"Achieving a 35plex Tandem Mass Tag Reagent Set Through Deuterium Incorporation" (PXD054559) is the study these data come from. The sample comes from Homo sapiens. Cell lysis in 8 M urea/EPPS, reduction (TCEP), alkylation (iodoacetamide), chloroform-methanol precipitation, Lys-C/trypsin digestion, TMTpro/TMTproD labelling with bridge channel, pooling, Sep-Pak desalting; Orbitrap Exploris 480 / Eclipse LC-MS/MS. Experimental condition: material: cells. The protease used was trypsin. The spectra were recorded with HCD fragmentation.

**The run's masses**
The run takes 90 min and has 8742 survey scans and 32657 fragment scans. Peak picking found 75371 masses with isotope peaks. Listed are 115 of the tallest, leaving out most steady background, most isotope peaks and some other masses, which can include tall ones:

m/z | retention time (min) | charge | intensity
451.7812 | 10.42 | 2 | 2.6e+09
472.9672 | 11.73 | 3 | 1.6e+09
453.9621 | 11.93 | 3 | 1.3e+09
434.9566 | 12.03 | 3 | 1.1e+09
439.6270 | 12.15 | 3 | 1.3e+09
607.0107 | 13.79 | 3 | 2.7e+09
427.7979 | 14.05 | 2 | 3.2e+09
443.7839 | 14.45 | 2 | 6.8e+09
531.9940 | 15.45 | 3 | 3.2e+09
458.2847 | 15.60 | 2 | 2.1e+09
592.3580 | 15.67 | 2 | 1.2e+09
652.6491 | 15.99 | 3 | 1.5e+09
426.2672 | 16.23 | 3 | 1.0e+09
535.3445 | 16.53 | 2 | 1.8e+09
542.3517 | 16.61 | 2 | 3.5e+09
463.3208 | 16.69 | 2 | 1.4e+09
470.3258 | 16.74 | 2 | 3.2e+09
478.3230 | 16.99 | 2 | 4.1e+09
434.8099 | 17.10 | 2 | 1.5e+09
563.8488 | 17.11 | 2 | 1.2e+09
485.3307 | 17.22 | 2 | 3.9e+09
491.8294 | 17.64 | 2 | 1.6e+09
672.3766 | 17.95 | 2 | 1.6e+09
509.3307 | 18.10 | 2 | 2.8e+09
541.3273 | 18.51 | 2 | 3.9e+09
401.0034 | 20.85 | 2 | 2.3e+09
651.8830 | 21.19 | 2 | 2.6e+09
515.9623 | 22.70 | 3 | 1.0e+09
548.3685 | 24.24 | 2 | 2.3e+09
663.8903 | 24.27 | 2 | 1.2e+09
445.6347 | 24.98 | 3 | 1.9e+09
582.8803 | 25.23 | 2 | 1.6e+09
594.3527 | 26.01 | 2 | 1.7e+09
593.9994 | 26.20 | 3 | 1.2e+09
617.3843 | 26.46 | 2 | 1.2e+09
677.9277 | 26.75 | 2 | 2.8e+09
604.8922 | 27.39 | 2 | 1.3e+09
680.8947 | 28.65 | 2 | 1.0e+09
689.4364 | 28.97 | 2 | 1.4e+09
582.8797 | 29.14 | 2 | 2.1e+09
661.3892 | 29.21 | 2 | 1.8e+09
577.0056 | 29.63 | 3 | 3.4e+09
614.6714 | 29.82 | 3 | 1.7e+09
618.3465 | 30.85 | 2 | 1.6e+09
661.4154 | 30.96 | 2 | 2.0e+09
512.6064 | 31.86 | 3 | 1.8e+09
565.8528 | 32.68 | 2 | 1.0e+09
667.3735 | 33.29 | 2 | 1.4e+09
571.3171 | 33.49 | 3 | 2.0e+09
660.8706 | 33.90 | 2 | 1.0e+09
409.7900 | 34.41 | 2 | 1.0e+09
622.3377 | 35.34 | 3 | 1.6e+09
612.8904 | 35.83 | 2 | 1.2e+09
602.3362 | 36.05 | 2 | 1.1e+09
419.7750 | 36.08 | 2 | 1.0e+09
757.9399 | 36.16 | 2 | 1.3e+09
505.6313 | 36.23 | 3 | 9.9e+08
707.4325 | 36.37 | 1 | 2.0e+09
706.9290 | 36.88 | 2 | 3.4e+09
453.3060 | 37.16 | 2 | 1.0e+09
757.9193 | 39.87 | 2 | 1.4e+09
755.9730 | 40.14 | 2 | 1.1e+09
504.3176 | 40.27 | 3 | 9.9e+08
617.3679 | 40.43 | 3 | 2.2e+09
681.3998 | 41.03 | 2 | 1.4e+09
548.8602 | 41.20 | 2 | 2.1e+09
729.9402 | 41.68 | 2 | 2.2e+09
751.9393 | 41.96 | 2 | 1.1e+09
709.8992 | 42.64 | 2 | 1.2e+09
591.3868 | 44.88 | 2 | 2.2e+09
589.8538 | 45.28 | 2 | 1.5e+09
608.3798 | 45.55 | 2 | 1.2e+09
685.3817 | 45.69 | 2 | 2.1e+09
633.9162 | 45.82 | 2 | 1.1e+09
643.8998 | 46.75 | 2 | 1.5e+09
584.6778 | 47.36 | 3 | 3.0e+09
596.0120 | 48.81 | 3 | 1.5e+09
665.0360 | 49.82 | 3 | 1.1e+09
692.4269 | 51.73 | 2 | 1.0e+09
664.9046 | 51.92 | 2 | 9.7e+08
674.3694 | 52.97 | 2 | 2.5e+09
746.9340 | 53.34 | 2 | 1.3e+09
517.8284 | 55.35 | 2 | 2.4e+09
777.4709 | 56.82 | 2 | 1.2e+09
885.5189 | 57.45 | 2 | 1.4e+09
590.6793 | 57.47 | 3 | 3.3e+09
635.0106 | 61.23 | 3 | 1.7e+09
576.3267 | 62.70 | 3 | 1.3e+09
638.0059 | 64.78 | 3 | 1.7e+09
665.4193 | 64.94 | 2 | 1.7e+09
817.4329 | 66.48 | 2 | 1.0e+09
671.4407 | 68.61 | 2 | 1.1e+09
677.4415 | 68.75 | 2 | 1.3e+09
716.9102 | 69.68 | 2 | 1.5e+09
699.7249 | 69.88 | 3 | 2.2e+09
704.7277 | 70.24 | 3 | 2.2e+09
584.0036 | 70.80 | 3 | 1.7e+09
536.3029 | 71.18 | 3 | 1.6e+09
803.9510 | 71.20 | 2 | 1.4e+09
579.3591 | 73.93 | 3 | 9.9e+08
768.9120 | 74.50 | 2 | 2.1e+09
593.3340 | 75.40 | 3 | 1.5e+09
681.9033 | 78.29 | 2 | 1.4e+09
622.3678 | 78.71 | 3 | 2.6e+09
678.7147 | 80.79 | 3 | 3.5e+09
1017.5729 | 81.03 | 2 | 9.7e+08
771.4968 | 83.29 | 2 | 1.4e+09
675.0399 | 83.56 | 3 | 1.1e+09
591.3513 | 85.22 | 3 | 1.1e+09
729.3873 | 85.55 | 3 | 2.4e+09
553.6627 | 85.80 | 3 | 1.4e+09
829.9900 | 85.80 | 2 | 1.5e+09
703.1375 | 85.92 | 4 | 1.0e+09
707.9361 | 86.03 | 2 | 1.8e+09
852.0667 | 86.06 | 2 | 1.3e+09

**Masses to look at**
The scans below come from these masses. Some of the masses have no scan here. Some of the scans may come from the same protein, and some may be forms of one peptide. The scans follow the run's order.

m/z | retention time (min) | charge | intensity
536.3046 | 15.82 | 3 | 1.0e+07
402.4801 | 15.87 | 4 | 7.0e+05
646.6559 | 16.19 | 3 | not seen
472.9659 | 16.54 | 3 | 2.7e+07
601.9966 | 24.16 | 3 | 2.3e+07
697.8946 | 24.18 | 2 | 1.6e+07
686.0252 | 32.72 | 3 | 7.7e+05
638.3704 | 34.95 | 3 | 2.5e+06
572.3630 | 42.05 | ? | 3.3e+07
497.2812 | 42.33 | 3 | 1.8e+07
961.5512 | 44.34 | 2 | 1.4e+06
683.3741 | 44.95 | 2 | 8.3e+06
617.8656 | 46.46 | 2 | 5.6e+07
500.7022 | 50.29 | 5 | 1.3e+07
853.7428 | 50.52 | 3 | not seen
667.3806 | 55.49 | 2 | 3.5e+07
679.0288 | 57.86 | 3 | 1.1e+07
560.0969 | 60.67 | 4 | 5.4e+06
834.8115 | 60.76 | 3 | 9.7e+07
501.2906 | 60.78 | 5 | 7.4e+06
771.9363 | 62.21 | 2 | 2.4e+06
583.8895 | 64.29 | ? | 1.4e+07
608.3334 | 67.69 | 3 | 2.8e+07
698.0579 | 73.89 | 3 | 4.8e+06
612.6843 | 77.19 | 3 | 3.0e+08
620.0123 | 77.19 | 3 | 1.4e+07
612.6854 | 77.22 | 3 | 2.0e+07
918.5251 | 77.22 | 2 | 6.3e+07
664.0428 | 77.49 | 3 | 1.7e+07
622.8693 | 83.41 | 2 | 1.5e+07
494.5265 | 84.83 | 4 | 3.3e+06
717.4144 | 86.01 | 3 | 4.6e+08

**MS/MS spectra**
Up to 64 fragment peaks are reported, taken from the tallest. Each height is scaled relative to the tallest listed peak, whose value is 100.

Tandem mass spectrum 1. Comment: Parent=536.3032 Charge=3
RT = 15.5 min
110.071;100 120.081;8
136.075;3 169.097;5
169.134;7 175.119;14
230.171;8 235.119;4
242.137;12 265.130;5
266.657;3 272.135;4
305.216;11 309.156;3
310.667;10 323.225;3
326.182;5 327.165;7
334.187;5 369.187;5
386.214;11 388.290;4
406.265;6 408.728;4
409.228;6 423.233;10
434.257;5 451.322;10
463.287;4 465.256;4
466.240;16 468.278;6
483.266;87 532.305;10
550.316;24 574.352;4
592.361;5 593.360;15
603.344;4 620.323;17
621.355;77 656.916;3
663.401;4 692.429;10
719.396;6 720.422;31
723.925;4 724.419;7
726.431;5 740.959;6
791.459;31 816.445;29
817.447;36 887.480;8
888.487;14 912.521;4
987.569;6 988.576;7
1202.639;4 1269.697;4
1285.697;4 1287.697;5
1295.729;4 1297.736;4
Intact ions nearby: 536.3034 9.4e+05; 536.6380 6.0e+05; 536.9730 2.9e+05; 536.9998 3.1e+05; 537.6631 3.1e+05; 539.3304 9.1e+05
Assignment: [+304.2071]-TGSAVAPVHPPNR
Estimated probability: 0.99
Assignments:
ion	m/z
immonium H	110.071
internal-AP	169.097
y1	175.119
internal-HP	235.119
y4^2	242.137
y2-NH3	272.135
whole tag	305.216
internal-PPN	309.156
y5^2	310.667
internal-PVH	334.187
y3-NH3	369.187
y3	386.214
b1	406.265
y7^2	408.728
b2	463.287
y4-H2O	465.256
y4-NH3	466.240
y4	483.266
b3-H2O	532.305
b3	550.316
a4	593.360
b4-H2O	603.344
y5	620.323
b4	621.355
a5	692.429
y6	719.396
b5	720.422
b6	791.459
y7	816.445
y8	887.480
b8	987.569
b8+i	988.576

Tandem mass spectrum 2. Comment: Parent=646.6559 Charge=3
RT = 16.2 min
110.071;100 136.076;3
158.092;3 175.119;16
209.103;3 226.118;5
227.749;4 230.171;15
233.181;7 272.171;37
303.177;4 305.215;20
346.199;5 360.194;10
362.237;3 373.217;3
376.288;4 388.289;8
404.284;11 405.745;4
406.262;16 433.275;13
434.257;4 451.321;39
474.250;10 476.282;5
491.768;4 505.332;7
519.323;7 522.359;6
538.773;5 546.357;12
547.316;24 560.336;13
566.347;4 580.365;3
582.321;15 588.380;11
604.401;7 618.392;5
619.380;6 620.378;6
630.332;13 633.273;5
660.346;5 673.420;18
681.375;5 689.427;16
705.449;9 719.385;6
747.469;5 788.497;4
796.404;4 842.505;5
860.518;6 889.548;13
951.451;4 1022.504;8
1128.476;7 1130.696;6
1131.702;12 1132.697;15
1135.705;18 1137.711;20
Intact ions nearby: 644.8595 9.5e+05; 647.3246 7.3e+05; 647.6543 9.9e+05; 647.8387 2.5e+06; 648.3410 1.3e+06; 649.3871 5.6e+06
Assignment: [+304.2071]-TPGLHGDC[+57.0215]DDDK[+304.2071]
Estimated probability: 0.99
Assignments:
ion	m/z
immonium H	110.071
whole tag	305.215
b5^2	405.745
b1	406.262
b6^2	434.257
y1	451.321
b7^2	491.768
b3	560.336
y2	566.347
y8^2	633.273
b4	673.420
y3	681.375
y4	796.404
y7	1128.476

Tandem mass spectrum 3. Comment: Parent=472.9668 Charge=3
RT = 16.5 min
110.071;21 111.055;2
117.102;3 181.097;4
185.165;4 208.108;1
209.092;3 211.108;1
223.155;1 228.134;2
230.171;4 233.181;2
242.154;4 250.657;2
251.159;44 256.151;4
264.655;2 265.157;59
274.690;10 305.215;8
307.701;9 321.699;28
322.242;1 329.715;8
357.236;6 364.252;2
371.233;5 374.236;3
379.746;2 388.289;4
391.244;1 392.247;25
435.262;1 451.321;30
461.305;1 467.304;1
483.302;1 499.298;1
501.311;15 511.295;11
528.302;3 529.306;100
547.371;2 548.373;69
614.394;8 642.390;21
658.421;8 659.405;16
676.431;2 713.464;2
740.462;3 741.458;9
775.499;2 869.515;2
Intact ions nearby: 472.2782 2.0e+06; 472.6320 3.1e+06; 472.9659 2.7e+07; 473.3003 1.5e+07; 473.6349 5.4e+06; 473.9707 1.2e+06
Assignment: [+304.2071]-SHLVQPK[+304.2071]
Estimated probability: 0.99
Assignments:
ion	m/z
immonium H	110.071
internal-VQ	228.134
b2-H2O^2	256.151
b2^2	265.157
y2^2	274.690
whole tag	305.215
b3^2	321.699
a1	364.252
b4^2	371.233
b1	392.247
b5^2	435.262
y1	451.321
a2	501.311
b2-H2O	511.295
b2	529.306
y2	548.373
a3	614.394
b3	642.390
y3-H2O	658.421
y3-NH3	659.405
y3	676.431
a4	713.464
b4	741.458
y4	775.499
b5	869.515

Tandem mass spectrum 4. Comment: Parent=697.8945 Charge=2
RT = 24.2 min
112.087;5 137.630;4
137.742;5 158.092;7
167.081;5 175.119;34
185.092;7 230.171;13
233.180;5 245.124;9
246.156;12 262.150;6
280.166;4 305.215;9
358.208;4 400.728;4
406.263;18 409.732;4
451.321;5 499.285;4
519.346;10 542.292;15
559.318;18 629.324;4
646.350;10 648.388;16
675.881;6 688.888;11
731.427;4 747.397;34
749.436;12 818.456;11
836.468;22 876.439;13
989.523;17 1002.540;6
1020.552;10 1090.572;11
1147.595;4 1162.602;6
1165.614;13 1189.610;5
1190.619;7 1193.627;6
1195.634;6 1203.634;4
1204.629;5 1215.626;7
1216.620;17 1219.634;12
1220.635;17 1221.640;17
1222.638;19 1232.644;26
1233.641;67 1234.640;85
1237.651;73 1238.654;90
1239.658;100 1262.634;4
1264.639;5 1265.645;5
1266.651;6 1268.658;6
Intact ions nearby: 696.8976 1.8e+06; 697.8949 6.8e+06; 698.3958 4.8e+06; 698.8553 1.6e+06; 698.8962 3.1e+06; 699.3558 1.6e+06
Assignment: [+304.2071]-TIETSPSLSR
Estimated probability: 0.99
Assignments:
ion	m/z
immonium R-NH3	112.087
y1-NH3	158.092
y1	175.119
y2-NH3	245.124
y2	262.150
y5^2	280.166
whole tag	305.215
y3-NH3	358.208
b1	406.263
b2	519.346
y5-NH3	542.292
y5	559.318
y6-NH3	629.324
y6	646.350
b3	648.388
prec-H2O^2	688.888
b4-H2O	731.427
y7	747.397
b4	749.436
b5-H2O	818.456
b5	836.468
y8	876.439
y9	989.523
b7-H2O	1002.540
b7	1020.552

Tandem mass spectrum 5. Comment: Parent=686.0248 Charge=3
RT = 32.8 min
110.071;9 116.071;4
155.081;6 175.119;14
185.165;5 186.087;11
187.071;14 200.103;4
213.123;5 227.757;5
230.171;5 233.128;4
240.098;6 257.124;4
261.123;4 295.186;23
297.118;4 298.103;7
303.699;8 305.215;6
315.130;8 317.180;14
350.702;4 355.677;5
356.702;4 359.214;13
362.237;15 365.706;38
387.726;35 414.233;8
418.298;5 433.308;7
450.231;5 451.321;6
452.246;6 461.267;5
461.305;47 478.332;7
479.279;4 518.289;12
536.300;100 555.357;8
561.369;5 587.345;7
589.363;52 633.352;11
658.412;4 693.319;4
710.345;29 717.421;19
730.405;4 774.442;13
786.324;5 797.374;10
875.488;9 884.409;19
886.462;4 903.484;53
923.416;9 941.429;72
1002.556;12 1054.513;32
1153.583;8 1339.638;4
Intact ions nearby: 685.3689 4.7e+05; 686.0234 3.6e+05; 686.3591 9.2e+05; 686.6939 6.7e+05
Assignment: [+304.2071]-GVQQGEVLGSSPYTSSR
Estimated probability: 0.99
Assignments:
ion	m/z
y1	175.119
internal-QG	186.087
internal-GE	187.071
internal-PY-CO	233.128
internal-QQ	257.124
internal-PY	261.123
internal-QGE-H2O	297.118
whole tag	305.215
internal-QGE	315.130
y6^2	355.677
b1	362.237
a2	433.308
y4	450.231
b2	461.305
a3	561.369
b3	589.363
y6-NH3	693.319
y6	710.345
b4	717.421
b5	774.442
y7	797.374
a6	875.488
y8	884.409
b6-NH3	886.462
b6	903.484
y9-H2O	923.416
y9	941.429
b7	1002.556
y10	1054.513
y11	1153.583
y13	1339.638

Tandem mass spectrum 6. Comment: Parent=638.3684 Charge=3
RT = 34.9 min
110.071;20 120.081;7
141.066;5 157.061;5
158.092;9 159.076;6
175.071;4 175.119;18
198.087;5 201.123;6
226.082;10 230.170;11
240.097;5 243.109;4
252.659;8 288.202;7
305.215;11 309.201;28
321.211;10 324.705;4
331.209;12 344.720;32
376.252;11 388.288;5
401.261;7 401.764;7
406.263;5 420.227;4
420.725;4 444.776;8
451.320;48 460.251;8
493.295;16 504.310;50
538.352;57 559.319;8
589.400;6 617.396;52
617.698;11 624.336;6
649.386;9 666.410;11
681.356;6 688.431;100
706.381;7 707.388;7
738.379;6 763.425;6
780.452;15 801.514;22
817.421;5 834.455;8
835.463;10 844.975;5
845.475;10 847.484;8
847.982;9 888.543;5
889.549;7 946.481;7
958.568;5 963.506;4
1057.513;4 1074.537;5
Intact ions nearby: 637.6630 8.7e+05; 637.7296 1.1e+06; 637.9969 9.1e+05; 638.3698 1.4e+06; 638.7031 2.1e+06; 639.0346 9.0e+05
Assignment: [+304.2071]-AQLALSSSANQSK[+304.2071]
Estimated probability: 0.99
Assignments:
ion	m/z
internal-SA-H2O	141.066
internal-SS-H2O	157.061
internal-SA	159.076
internal-SS	175.071
internal-LS	201.123
internal-NQ	243.109
whole tag	305.215
y3-H2O^2	324.705
b1	376.252
y1	451.320
b2	504.310
y2	538.352
a3	589.400
b3	617.396
y3-NH3	649.386
y3	666.410
b4	688.431
y4-NH3	763.425
y4	780.452
b5	801.514
b6	888.543

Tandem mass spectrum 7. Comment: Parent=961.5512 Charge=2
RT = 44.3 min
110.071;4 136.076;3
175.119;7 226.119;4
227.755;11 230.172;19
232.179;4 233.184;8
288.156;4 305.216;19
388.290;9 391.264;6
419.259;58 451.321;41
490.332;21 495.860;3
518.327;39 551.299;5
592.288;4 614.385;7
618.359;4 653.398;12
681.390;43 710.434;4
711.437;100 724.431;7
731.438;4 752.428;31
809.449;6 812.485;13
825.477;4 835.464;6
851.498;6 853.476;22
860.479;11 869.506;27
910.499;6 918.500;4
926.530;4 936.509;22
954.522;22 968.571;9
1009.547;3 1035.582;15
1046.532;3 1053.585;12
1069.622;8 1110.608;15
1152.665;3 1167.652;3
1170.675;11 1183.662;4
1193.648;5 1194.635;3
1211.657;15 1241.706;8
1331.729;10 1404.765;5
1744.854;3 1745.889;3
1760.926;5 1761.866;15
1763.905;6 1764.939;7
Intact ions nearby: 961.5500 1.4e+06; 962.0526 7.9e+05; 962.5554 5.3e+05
Assignment: [+304.2071]-NVYATTVGTPYK[+304.2071]
Estimated probability: 0.99
Assignments:
ion	m/z
immonium Y	136.076
whole tag	305.216
a1	391.264
b1	419.259
y1	451.321
a2	490.332
b2	518.327
y2	614.385
a3	653.398
b3	681.390
y3	711.437
a4	724.431
b4	752.428
y4	812.485
a5	825.477
b5-H2O	835.464
y5-H2O	851.498
b5	853.476
y5	869.506
a6	926.530
b6-H2O	936.509
b6	954.522
y6	968.571
b7-H2O	1035.582
b7	1053.585
y7	1069.622
b8	1110.608
y8-H2O	1152.665
y8	1170.675
a9	1183.662
b9-H2O	1193.648
b9-NH3	1194.635
b9	1211.657
y9	1241.706
y10	1404.765

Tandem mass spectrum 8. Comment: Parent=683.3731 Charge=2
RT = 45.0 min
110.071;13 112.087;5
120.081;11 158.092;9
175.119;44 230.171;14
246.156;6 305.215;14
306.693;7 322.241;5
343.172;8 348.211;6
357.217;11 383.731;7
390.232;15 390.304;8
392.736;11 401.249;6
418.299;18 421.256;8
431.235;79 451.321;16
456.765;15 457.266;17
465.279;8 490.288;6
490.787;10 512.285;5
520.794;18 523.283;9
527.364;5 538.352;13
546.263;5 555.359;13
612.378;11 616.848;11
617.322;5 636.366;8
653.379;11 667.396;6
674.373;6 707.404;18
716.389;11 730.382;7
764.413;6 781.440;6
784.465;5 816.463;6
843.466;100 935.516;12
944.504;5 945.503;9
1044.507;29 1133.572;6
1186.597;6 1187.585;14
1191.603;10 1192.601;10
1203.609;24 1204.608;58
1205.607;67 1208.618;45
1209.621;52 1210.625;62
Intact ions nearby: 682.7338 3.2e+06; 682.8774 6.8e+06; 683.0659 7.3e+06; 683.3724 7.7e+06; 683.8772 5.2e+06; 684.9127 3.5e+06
Assignment: [+304.2071]-W[+31.9898]LAIDANAR
Estimated probability: 0.90
Assignments:
ion	m/z
immonium R-NH3	112.087
y1-NH3	158.092
y1	175.119
y2	246.156
whole tag	305.215
y3-NH3	343.172
y4	431.235
b1	523.283
y5	546.263
b2	636.366
prec-H2O^2	674.373
b3	707.404
y7	730.382
y8	843.466
b5	935.516

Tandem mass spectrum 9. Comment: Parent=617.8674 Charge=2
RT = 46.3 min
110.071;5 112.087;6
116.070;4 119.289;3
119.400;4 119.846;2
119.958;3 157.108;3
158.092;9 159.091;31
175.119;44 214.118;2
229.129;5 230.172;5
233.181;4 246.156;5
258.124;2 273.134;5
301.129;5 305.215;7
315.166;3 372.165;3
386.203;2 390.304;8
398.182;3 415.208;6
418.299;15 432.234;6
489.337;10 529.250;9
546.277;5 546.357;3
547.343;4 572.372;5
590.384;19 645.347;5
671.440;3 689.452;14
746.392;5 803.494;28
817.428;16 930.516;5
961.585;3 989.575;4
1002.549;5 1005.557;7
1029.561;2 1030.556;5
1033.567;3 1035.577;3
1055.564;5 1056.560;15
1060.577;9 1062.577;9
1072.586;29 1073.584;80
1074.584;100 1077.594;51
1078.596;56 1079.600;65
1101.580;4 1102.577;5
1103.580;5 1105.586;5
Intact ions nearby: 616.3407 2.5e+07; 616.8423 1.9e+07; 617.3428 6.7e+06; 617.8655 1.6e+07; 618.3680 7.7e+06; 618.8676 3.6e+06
Assignment: [+304.2071]-LATVNWAR
Estimated probability: 0.99
Assignments:
ion	m/z
immonium R-NH3	112.087
y1-H2O	157.108
y1-NH3	158.092
immonium W	159.091
y1	175.119
y2-NH3	229.129
y2	246.156
whole tag	305.215
internal-TVN	315.166
internal-NWA	372.165
internal-ATVN	386.203
a1	390.304
y3-NH3	415.208
b1	418.299
y3	432.234
b2	489.337
y4-NH3	529.250
y4	546.277
b3-H2O	572.372
b3	590.384
y5	645.347
b4-H2O	671.440
b4	689.452
y6	746.392
b5	803.494
y7	817.428
a6	961.585
b6	989.575

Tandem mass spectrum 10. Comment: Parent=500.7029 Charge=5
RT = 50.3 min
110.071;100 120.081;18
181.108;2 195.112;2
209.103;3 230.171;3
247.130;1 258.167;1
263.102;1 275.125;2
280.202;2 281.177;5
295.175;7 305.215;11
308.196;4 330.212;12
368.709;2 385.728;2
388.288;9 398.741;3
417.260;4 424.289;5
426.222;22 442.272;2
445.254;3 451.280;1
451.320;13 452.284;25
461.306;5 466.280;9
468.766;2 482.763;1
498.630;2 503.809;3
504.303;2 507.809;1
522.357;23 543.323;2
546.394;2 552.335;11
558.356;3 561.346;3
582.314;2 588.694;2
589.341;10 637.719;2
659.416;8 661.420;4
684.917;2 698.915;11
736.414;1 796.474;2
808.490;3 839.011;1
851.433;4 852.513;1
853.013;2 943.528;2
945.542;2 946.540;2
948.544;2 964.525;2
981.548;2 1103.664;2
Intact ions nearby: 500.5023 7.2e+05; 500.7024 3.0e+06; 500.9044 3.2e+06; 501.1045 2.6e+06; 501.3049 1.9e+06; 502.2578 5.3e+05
Assignment: [+304.2071]-FHFDIK[+304.2071]PPLHHAK[+304.2071]
Estimated probability: 0.99
Assignments:
ion	m/z
immonium H	110.071
immonium F	120.081
internal-HA-CO	181.108
internal-PP	195.112
internal-HA	209.103
internal-HH-CO	247.130
internal-FD	263.102
internal-HH	275.125
b2^2	295.175
whole tag	305.215
internal-PPL	308.196
y3^2	330.212
b3^2	368.709
y4^2	398.741
a1	424.289
b4^2	426.222
internal-PPLH	445.254
y1	451.320
b1	452.284
b6^3	466.280
b5^2	482.763
b7^3	498.630
y6^2	503.809
y2	522.357
internal-IK[+304.2071]	546.394
y7^2	552.335
a2	561.346
internal-PPLHH	582.314
y10^3	588.694
b2	589.341
y11^3	637.719
y3	659.416
internal-DIK[+304.2071]	661.420
b6^2	698.915
b3	736.414
y4	796.474
internal-FDIK[+304.2071]	808.490
b4	851.433
b9^2	852.513
b9^2+i	853.013
b5	964.525
y7	1103.664

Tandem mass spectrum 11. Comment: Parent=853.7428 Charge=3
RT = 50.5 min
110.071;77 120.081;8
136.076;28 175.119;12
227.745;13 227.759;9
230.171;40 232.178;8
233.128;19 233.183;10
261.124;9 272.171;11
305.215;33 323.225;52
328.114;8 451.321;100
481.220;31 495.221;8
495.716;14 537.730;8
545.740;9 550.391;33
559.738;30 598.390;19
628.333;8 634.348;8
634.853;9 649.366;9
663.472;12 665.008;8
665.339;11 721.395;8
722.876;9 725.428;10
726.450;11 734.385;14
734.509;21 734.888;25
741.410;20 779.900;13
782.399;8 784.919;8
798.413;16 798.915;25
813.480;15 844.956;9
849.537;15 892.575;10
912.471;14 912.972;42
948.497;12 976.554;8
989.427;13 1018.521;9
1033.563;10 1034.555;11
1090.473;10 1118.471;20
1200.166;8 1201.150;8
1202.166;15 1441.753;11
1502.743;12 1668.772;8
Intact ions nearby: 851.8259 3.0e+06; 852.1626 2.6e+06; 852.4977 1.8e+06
Assignment: not identified

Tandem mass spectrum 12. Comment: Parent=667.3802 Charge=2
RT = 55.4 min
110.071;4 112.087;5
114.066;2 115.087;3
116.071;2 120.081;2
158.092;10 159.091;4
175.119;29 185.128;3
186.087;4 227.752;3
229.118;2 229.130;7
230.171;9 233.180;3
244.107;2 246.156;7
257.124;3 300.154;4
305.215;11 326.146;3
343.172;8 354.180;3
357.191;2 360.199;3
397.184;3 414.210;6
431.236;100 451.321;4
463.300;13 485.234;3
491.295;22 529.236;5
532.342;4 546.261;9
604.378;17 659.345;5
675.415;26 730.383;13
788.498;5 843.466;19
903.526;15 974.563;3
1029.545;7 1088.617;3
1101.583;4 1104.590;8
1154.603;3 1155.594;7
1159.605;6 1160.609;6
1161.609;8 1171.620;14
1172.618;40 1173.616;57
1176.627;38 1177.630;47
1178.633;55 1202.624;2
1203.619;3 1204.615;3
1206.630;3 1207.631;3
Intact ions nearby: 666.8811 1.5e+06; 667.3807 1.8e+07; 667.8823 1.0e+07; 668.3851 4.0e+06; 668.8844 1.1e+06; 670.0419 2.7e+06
Compared with scan 8, this peptide measures about 31.99 Da lighter. Shared peaks include scan 8's y1, y2, y4, y5, y7 and y8. Shifted by that mass: that scan's b1 to 491.295, b2 to 604.378, b3 to 675.415, b5 to 903.526.
Assignment: [+304.2071]-WLAIDANAR
Estimated probability: 0.99
Assignments:
ion	m/z
immonium R-NH3	112.087
y1-NH3	158.092
immonium W	159.091
y1	175.119
internal-LA	185.128
internal-AN	186.087
internal-ID	229.118
y2-NH3	229.130
y2	246.156
internal-ANA	257.124
internal-AID	300.154
whole tag	305.215
y3-NH3	343.172
y3	360.199
y4-NH3	414.210
y4	431.236
a1	463.300
b1	491.295
y5-NH3	529.236
y5	546.261
b2	604.378
y6	659.345
b3	675.415
y7	730.383
b4	788.498
y8	843.466
b5	903.526
b6	974.563

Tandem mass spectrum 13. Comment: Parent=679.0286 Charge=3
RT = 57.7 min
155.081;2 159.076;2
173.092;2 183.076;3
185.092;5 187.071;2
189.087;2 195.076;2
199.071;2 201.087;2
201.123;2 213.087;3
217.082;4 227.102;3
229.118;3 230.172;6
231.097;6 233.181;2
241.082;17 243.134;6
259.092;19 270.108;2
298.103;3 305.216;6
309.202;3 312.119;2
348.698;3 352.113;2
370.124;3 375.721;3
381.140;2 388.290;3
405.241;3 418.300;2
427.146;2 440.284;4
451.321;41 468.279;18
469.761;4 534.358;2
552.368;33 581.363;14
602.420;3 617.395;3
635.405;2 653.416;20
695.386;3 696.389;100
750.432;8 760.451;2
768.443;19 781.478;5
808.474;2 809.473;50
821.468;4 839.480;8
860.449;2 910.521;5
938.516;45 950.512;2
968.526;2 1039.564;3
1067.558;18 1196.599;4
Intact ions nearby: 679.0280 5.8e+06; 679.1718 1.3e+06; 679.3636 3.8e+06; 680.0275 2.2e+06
Assignment: [+304.2071]-YLDLEEEADTTK[+304.2071]
Estimated probability: 0.99
Assignments:
ion	m/z
internal-AD-CO	159.076
internal-EA-CO	173.092
internal-EA-H2O	183.076
internal-AD	187.071
internal-DT-CO	189.087
internal-DT-H2O	199.071
internal-EA	201.087
internal-LD-CO	201.123
internal-DT	217.082
internal-LD	229.118
internal-EE-CO	231.097
internal-EE-H2O	241.082
internal-LE	243.134
internal-EE	259.092
whole tag	305.216
y4-H2O^2	375.721
a1	440.284
y1	451.321
b1	468.279
y2-H2O	534.358
y2	552.368
b2	581.363
y3-H2O	635.405
y3	653.416
b3	696.389
y4-H2O	750.432
y4	768.443
a4	781.478
b4	809.473
y5-H2O	821.468
y5	839.480
a5	910.521
b5	938.516
y6-H2O	950.512
y6	968.526
a6	1039.564
b6	1067.558
b7	1196.599

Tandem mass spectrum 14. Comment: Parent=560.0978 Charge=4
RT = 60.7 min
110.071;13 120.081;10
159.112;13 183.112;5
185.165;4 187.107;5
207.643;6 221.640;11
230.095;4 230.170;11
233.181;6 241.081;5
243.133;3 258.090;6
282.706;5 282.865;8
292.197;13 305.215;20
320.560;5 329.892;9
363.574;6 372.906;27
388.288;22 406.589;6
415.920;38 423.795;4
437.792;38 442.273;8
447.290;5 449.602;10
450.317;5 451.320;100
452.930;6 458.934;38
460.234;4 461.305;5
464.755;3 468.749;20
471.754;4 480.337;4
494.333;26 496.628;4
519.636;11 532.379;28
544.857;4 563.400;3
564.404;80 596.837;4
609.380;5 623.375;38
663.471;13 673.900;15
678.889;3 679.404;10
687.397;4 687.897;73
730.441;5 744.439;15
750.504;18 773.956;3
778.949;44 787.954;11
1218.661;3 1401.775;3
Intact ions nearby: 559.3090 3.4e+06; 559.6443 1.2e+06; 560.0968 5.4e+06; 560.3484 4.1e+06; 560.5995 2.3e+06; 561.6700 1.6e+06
Assignment: [+304.2071]-HK[+304.2071]LEEELSVLK[+304.2071]
Estimated probability: 0.99
Assignments:
ion	m/z
immonium H	110.071
internal-SV-CO	159.112
internal-SV	187.107
b1^2	221.640
internal-LE	243.133
y2^2	282.706
b2^3	292.197
whole tag	305.215
b3^3	329.892
b4^3	372.906
b5^3	415.920
b2^2	437.792
b1	442.273
y1	451.320
b6^3	458.934
b3^2	494.333
b7^3	496.628
y2	564.404
b5^2	623.375
y3	663.471
b6-H2O^2	678.889
b6^2	687.897
b7^2	744.439
y4	750.504
b8-H2O^2	778.949
b8^2	787.954

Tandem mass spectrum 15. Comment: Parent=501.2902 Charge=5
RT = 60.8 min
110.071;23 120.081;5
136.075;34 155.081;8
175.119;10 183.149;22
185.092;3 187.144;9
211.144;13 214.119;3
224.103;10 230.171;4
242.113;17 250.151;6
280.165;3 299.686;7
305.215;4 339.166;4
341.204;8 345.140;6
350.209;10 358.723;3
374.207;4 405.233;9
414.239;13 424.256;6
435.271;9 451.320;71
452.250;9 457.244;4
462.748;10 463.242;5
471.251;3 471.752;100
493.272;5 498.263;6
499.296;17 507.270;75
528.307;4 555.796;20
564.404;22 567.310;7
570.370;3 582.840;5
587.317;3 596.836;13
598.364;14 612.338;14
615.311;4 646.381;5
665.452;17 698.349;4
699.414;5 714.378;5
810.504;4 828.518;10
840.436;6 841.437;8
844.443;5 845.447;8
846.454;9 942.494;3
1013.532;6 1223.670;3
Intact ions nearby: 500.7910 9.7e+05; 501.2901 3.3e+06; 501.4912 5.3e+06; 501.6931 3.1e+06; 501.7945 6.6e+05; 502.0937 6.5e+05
Assignment: [+304.2071]-GHVTQDAPIPGSPLYTIK[+304.2071]
Estimated probability: 0.99
Assignments:
ion	m/z
immonium H	110.071
immonium Y	136.075
internal-PG	155.081
internal-PI-CO	183.149
internal-SP	185.092
internal-PI	211.144
internal-PGS-H2O	224.103
internal-PGS	242.113
b2^2	250.151
b3^2	299.686
whole tag	305.215
internal-PGSP	339.166
b4-H2O^2	341.204
internal-TQD	345.140
b4^2	350.209
internal-PLY	374.207
b5-H2O^2	405.233
b5^2	414.239
y1	451.320
internal-PIPGS	452.250
b6-H2O^2	462.748
b6-NH3^2	463.242
b6^2	471.752
b7-H2O^2	498.263
b2	499.296
b7^2	507.270
b8^2	555.796
y2	564.404
a3	570.370
b3	598.364
b9^2	612.338
internal-PGSPLY	615.311
y3	665.452
b4	699.414
y4-H2O	810.504
y4	828.518
b6	942.494
b7	1013.532
b9	1223.670

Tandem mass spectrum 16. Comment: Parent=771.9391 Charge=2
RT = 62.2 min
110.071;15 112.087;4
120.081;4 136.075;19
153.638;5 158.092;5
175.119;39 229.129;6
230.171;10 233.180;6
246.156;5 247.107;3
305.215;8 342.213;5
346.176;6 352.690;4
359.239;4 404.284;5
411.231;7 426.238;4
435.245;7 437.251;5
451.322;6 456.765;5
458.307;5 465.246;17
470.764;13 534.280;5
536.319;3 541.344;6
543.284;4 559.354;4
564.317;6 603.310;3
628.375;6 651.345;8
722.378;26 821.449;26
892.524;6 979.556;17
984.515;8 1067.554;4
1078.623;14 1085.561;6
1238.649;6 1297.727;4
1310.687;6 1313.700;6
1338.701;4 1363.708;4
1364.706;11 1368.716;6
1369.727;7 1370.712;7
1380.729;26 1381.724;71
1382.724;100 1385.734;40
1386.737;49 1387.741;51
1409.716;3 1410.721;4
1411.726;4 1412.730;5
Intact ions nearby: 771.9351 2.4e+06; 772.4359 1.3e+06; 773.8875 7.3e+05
Assignment: [+304.2071]-C[+57.0215]VSAVYTVLAR
Estimated probability: 0.99
Assignments:
ion	m/z
immonium R-NH3	112.087
immonium Y	136.075
y1-NH3	158.092
y1	175.119
y2-NH3	229.129
y2	246.156
whole tag	305.215
y3-NH3	342.213
y3	359.239
a1	437.251
y4	458.307
b1	465.246
a2	536.319
y5-H2O	541.344
y5	559.354
b2	564.317
b3	651.345
b4	722.378
b5	821.449
y8	892.524
y9	979.556
b6	984.515
b7-H2O	1067.554
y10	1078.623
b7	1085.561

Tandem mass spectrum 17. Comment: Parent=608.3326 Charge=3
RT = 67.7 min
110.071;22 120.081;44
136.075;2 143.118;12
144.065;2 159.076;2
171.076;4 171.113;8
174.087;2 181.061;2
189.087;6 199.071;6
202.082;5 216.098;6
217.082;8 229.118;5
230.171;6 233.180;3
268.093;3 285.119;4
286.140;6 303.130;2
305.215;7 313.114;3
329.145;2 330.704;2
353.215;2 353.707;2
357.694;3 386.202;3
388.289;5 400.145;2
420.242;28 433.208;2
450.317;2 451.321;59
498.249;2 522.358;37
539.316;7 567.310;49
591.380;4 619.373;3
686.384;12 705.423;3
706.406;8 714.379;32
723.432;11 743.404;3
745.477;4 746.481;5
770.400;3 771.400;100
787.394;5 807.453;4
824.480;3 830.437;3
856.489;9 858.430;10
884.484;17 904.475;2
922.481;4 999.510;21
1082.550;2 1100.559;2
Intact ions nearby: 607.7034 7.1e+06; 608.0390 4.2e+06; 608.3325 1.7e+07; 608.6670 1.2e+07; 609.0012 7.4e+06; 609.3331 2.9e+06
Assignment: [+304.2071]-DFFGLDTNSAK[+304.2071]
Estimated probability: 0.99
Assignments:
ion	m/z
immonium F	120.081
internal-GL-CO	143.118
internal-SA	159.076
internal-GL	171.113
internal-NS-CO	174.087
internal-DT-CO	189.087
internal-DT-H2O	199.071
internal-NS	202.082
internal-TN	216.098
internal-DT	217.082
internal-LD	229.118
internal-TNS-H2O	285.119
internal-GLD	286.140
internal-TNS	303.130
whole tag	305.215
y4-H2O^2	353.215
y4-NH3^2	353.707
b1	420.242
internal-FGLD	433.208
y1	451.321
y2	522.358
a2	539.316
b2	567.310
y3-H2O	591.380
a3	686.384
y4-H2O	705.423
y4-NH3	706.406
b3	714.379
y4	723.432
a4	743.404
b4	771.400
y5-NH3	807.453
y5	824.480
a5	856.489
b5	884.484
y6-NH3	922.481
b6	999.510
b7-H2O	1082.550
b7	1100.559

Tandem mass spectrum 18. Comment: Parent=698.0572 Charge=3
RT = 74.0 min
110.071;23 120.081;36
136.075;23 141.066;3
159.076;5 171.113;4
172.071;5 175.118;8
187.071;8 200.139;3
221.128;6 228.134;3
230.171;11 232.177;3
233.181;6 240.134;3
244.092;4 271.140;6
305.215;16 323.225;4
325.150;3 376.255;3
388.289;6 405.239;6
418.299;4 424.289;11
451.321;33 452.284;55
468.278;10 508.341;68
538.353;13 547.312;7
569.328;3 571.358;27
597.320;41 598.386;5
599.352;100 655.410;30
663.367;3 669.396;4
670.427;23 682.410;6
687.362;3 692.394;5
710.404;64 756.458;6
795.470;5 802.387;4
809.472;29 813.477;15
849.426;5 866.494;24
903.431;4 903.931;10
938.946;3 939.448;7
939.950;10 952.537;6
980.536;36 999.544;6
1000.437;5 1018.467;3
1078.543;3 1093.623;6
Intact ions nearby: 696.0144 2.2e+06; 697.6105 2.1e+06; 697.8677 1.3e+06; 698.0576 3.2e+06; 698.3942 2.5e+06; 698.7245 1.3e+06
Assignment: [+304.2071]-YEIVGNLGEGTFGK[+304.2071]
Estimated probability: 0.99
Assignments:
ion	m/z
immonium F	120.081
immonium Y	136.075
internal-GT-H2O	141.066
internal-GT	159.076
internal-LG	171.113
internal-GN	172.071
internal-GE	187.071
internal-NL-CO	200.139
internal-NL	228.134
internal-GEG	244.092
internal-VGN	271.140
whole tag	305.215
y1	451.321
b1	468.278
y2	508.341
a2	569.328
b2	597.320
y3	655.410
a3	682.410
b3	710.404
y4	756.458
y5-H2O	795.470
b4	809.472
y5	813.477
b5	866.494
a6	952.537
b6	980.536
y7	999.544
b7	1093.623

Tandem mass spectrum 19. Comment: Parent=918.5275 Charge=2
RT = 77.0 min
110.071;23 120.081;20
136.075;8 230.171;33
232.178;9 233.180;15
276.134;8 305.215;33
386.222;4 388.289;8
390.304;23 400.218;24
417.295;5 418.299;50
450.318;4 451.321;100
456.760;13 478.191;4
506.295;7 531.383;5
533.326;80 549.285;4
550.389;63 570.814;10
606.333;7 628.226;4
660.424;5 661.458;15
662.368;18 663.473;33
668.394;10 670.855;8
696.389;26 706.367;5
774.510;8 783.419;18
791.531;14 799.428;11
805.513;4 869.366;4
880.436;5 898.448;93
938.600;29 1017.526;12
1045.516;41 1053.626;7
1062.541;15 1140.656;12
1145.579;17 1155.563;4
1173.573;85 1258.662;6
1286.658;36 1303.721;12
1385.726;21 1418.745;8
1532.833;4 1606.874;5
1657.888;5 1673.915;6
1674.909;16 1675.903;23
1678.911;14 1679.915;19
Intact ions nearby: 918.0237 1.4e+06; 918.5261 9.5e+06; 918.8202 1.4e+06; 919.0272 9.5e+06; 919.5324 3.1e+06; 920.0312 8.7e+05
Assignment: [+304.2071]-LDYSDFQIVK[+304.2071]
Estimated probability: 0.99
Assignments:
ion	m/z
immonium F	120.081
immonium Y	136.075
internal-FQ	276.134
whole tag	305.215
a1	390.304
b1	418.299
y1	451.321
internal-SDFQ	478.191
b2	533.326
y2	550.389
y3	663.473
a3	668.394
b3	696.389
y4-NH3	774.510
b4	783.419
y4	791.531
b5-H2O	880.436
b5	898.448
y5	938.600
a6	1017.526
b6	1045.516
y6	1053.626
y7	1140.656
a7	1145.579
b7-H2O	1155.563
b7	1173.573
a8	1258.662
b8	1286.658
y8	1303.721
b9	1385.726
y9	1418.745

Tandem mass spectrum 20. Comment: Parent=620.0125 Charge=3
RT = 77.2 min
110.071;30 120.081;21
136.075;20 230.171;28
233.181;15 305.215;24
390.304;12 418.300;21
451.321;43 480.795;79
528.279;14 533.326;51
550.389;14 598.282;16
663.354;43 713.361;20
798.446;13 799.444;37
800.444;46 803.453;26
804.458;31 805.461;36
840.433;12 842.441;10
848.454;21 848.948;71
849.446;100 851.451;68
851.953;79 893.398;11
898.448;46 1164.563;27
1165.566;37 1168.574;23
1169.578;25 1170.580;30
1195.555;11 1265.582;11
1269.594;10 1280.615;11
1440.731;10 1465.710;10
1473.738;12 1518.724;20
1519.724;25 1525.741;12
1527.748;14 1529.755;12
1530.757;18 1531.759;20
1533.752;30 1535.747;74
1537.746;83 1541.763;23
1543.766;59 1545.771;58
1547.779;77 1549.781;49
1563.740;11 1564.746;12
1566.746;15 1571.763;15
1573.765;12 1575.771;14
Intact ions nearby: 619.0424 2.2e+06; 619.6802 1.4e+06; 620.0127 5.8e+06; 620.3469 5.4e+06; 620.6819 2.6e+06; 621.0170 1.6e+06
Assignment: unidentified

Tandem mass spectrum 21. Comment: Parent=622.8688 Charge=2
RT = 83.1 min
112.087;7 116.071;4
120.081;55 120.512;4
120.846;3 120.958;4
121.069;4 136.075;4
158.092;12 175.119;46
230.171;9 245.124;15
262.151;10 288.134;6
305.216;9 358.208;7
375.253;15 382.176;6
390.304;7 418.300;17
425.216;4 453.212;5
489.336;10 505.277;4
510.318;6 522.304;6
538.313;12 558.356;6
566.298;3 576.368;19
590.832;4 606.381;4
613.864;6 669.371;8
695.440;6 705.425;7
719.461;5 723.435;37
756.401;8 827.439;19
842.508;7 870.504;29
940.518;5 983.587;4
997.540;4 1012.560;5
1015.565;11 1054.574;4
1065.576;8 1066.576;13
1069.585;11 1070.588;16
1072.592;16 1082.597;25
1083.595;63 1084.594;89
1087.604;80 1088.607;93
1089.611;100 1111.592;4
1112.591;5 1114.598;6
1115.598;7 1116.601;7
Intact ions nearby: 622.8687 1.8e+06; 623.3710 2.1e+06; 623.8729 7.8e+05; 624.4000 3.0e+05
Assignment: [+304.2071]-LASFFLSR
Estimated probability: 0.99
Assignments:
ion	m/z
immonium R-NH3	112.087
immonium F	120.081
y1-NH3	158.092
y1	175.119
y2-NH3	245.124
y2	262.151
whole tag	305.216
y3-NH3	358.208
internal-SFF	382.176
a1	390.304
b1	418.300
internal-ASFF	453.212
b2	489.336
y4-NH3	505.277
y4	522.304
b3-H2O	558.356
b3	576.368
prec-H2O^2	613.864
y5	669.371
a4	695.440
b4-H2O	705.425
b4	723.435
y6	756.401
y7	827.439
a5	842.508
b5	870.504
b6	983.587

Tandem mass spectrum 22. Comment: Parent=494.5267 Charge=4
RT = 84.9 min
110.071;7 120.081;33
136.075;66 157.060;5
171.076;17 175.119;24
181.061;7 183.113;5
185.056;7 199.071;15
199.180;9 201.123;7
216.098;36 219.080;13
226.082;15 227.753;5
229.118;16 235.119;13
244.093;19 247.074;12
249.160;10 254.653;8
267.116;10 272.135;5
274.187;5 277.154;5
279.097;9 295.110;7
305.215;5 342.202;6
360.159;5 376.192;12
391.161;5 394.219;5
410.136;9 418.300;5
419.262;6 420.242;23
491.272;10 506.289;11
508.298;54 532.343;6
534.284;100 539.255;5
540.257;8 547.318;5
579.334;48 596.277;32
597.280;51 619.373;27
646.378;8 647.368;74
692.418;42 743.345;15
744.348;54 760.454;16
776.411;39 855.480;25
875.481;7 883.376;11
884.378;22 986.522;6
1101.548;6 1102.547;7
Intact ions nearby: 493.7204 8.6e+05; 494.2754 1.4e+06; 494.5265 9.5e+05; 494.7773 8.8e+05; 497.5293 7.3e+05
Assignment: [+304.2071]-DNLLLDMYLAPHVR at M+1
Estimated probability: 0.99
Assignments:
ion	m/z
immonium H	110.071
immonium Y	136.075
y1	175.119
internal-LD-CO	201.123
internal-DM-CO	219.080
internal-LD	229.118
internal-PH	235.119
internal-DM	247.074
internal-YL-CO	249.160
y4^2	254.653
internal-MY-CO	267.116
y2	274.187
internal-YL	277.154
internal-MY	295.110
whole tag	305.215
internal-LLD	342.202
internal-LDM	360.159
y3-NH3	394.219
internal-DMY	410.136
b1	420.242
y4-NH3	491.272
a2	506.289
y4	508.298
b2	534.284
y5	579.334
a3	619.373
b3	647.368
y6	692.418
b4	760.454
y7	855.480
y8	986.522
y9	1101.548
y9+i	1102.547

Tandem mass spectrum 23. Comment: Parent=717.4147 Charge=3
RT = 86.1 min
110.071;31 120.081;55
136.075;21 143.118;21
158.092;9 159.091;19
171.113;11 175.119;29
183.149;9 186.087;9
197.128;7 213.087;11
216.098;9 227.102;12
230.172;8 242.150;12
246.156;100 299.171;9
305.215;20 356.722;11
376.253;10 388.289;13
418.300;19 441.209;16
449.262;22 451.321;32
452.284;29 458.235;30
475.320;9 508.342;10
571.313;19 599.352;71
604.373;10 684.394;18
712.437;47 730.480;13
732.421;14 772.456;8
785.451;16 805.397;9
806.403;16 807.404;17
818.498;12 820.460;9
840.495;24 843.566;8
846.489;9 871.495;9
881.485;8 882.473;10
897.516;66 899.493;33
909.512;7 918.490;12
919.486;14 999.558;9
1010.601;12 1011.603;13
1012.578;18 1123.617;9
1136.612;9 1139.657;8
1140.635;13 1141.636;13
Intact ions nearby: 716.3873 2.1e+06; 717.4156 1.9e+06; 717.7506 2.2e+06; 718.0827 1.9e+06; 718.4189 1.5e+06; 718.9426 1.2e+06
Assignment: [+304.2071]-FFLQGIQLNTILPDAR
Estimated probability: 0.99
Assignments:
ion	m/z
immonium F	120.081
internal-GI-CO	143.118
y1-NH3	158.092
internal-GI	171.113
y1	175.119
internal-QG	186.087
internal-PD	213.087
internal-NT	216.098
internal-LQ	242.150
y2	246.156
internal-LQG	299.171
whole tag	305.215
y4-NH3	441.209
b1	452.284
y4	458.235
y5	571.313
b2	599.352
y6	684.394
b3	712.437
y7	785.451
b4	840.495
y8-H2O	881.485
y8-NH3	882.473
b5	897.516
y8	899.493
b6	1010.601
b6+i	1011.603
y9	1012.578
y10-NH3	1123.617
y10	1140.635
y10+i	1141.636

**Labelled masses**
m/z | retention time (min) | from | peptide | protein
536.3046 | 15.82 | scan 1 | [+304.2071]-TGSAVAPVHPPNR | PELP1
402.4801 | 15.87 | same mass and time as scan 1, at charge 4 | [+304.2071]-TGSAVAPVHPPNR | PELP1
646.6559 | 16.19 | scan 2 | [+304.2071]-TPGLHGDC[+57.0215]DDDK[+304.2071] | ZFPL1
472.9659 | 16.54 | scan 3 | [+304.2071]-SHLVQPK[+304.2071] | GOLGA4
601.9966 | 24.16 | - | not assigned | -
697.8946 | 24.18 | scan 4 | [+304.2071]-TIETSPSLSR | FANCI
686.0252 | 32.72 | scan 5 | [+304.2071]-GVQQGEVLGSSPYTSSR | PELP1
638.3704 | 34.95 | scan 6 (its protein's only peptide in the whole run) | [+304.2071]-AQLALSSSANQSK[+304.2071] | WDR5B (rests on one peptide)
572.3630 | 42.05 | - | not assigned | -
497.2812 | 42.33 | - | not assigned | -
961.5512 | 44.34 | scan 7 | [+304.2071]-NVYATTVGTPYK[+304.2071] | GOLGA4
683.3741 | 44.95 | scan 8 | [+304.2071]-W[+31.9898]LAIDANAR | KPNB1
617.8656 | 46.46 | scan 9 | [+304.2071]-LATVNWAR | ZFPL1
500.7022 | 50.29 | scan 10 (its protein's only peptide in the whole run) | [+304.2071]-FHFDIK[+304.2071]PPLHHAK[+304.2071] | OSGEPL1 (rests on one peptide)
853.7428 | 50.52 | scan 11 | not assigned | -
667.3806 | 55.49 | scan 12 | [+304.2071]-WLAIDANAR | KPNB1
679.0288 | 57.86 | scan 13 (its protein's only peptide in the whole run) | [+304.2071]-YLDLEEEADTTK[+304.2071] | BAG5 (rests on one peptide)
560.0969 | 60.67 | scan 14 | [+304.2071]-HK[+304.2071]LEEELSVLK[+304.2071] | GOLGA4
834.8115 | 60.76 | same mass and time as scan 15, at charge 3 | [+304.2071]-GHVTQDAPIPGSPLYTIK[+304.2071] | EFTUD2
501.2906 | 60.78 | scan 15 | [+304.2071]-GHVTQDAPIPGSPLYTIK[+304.2071] | EFTUD2
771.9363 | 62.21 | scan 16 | [+304.2071]-C[+57.0215]VSAVYTVLAR | EFTUD2
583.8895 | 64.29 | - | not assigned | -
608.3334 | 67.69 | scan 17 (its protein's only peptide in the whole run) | [+304.2071]-DFFGLDTNSAK[+304.2071] | NUFIP1 (rests on one peptide)
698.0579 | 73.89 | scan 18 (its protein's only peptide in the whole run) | [+304.2071]-YEIVGNLGEGTFGK[+304.2071] | CLK3 (rests on one peptide)
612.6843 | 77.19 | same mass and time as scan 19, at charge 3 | [+304.2071]-LDYSDFQIVK[+304.2071] | ACYP1
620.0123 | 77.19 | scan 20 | not assigned | -
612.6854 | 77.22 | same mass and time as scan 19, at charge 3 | [+304.2071]-LDYSDFQIVK[+304.2071] | ACYP1
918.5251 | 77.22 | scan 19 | [+304.2071]-LDYSDFQIVK[+304.2071] | ACYP1
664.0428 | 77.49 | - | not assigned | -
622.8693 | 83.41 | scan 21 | [+304.2071]-LASFFLSR | PELP1
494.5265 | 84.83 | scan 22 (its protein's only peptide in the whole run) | [+304.2071]-DNLLLDMYLAPHVR at M+1 | GPS1 (rests on one peptide)
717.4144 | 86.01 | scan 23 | [+304.2071]-FFLQGIQLNTILPDAR | LAMP1

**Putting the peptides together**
- Scans 1, 5 and 21: 3 peptides of Proline-, glutamic acid- and leucine-rich protein 1 (PELP1, Q8IZL8). These scans cover residues 49-61, 217-224 and 558-574 of its 1130 residues.
- Scans 2 and 9: 2 peptides of Zinc finger protein-like 1 (ZFPL1, O95159). These scans cover residues 122-129 and 223-234 of its 310 residues.
- Scans 3, 7 and 14: 3 peptides of Golgin subfamily A member 4 (GOLGA4, Q13439). These scans cover residues 701-711, 1910-1916 and 2146-2157 of its 2230 residues.
- Scans 15 and 16: 2 peptides of 116 kDa U5 small nuclear ribonucleoprotein component (EFTUD2, Q15029). These scans cover residues 842-852 and 855-872 of its 972 residues.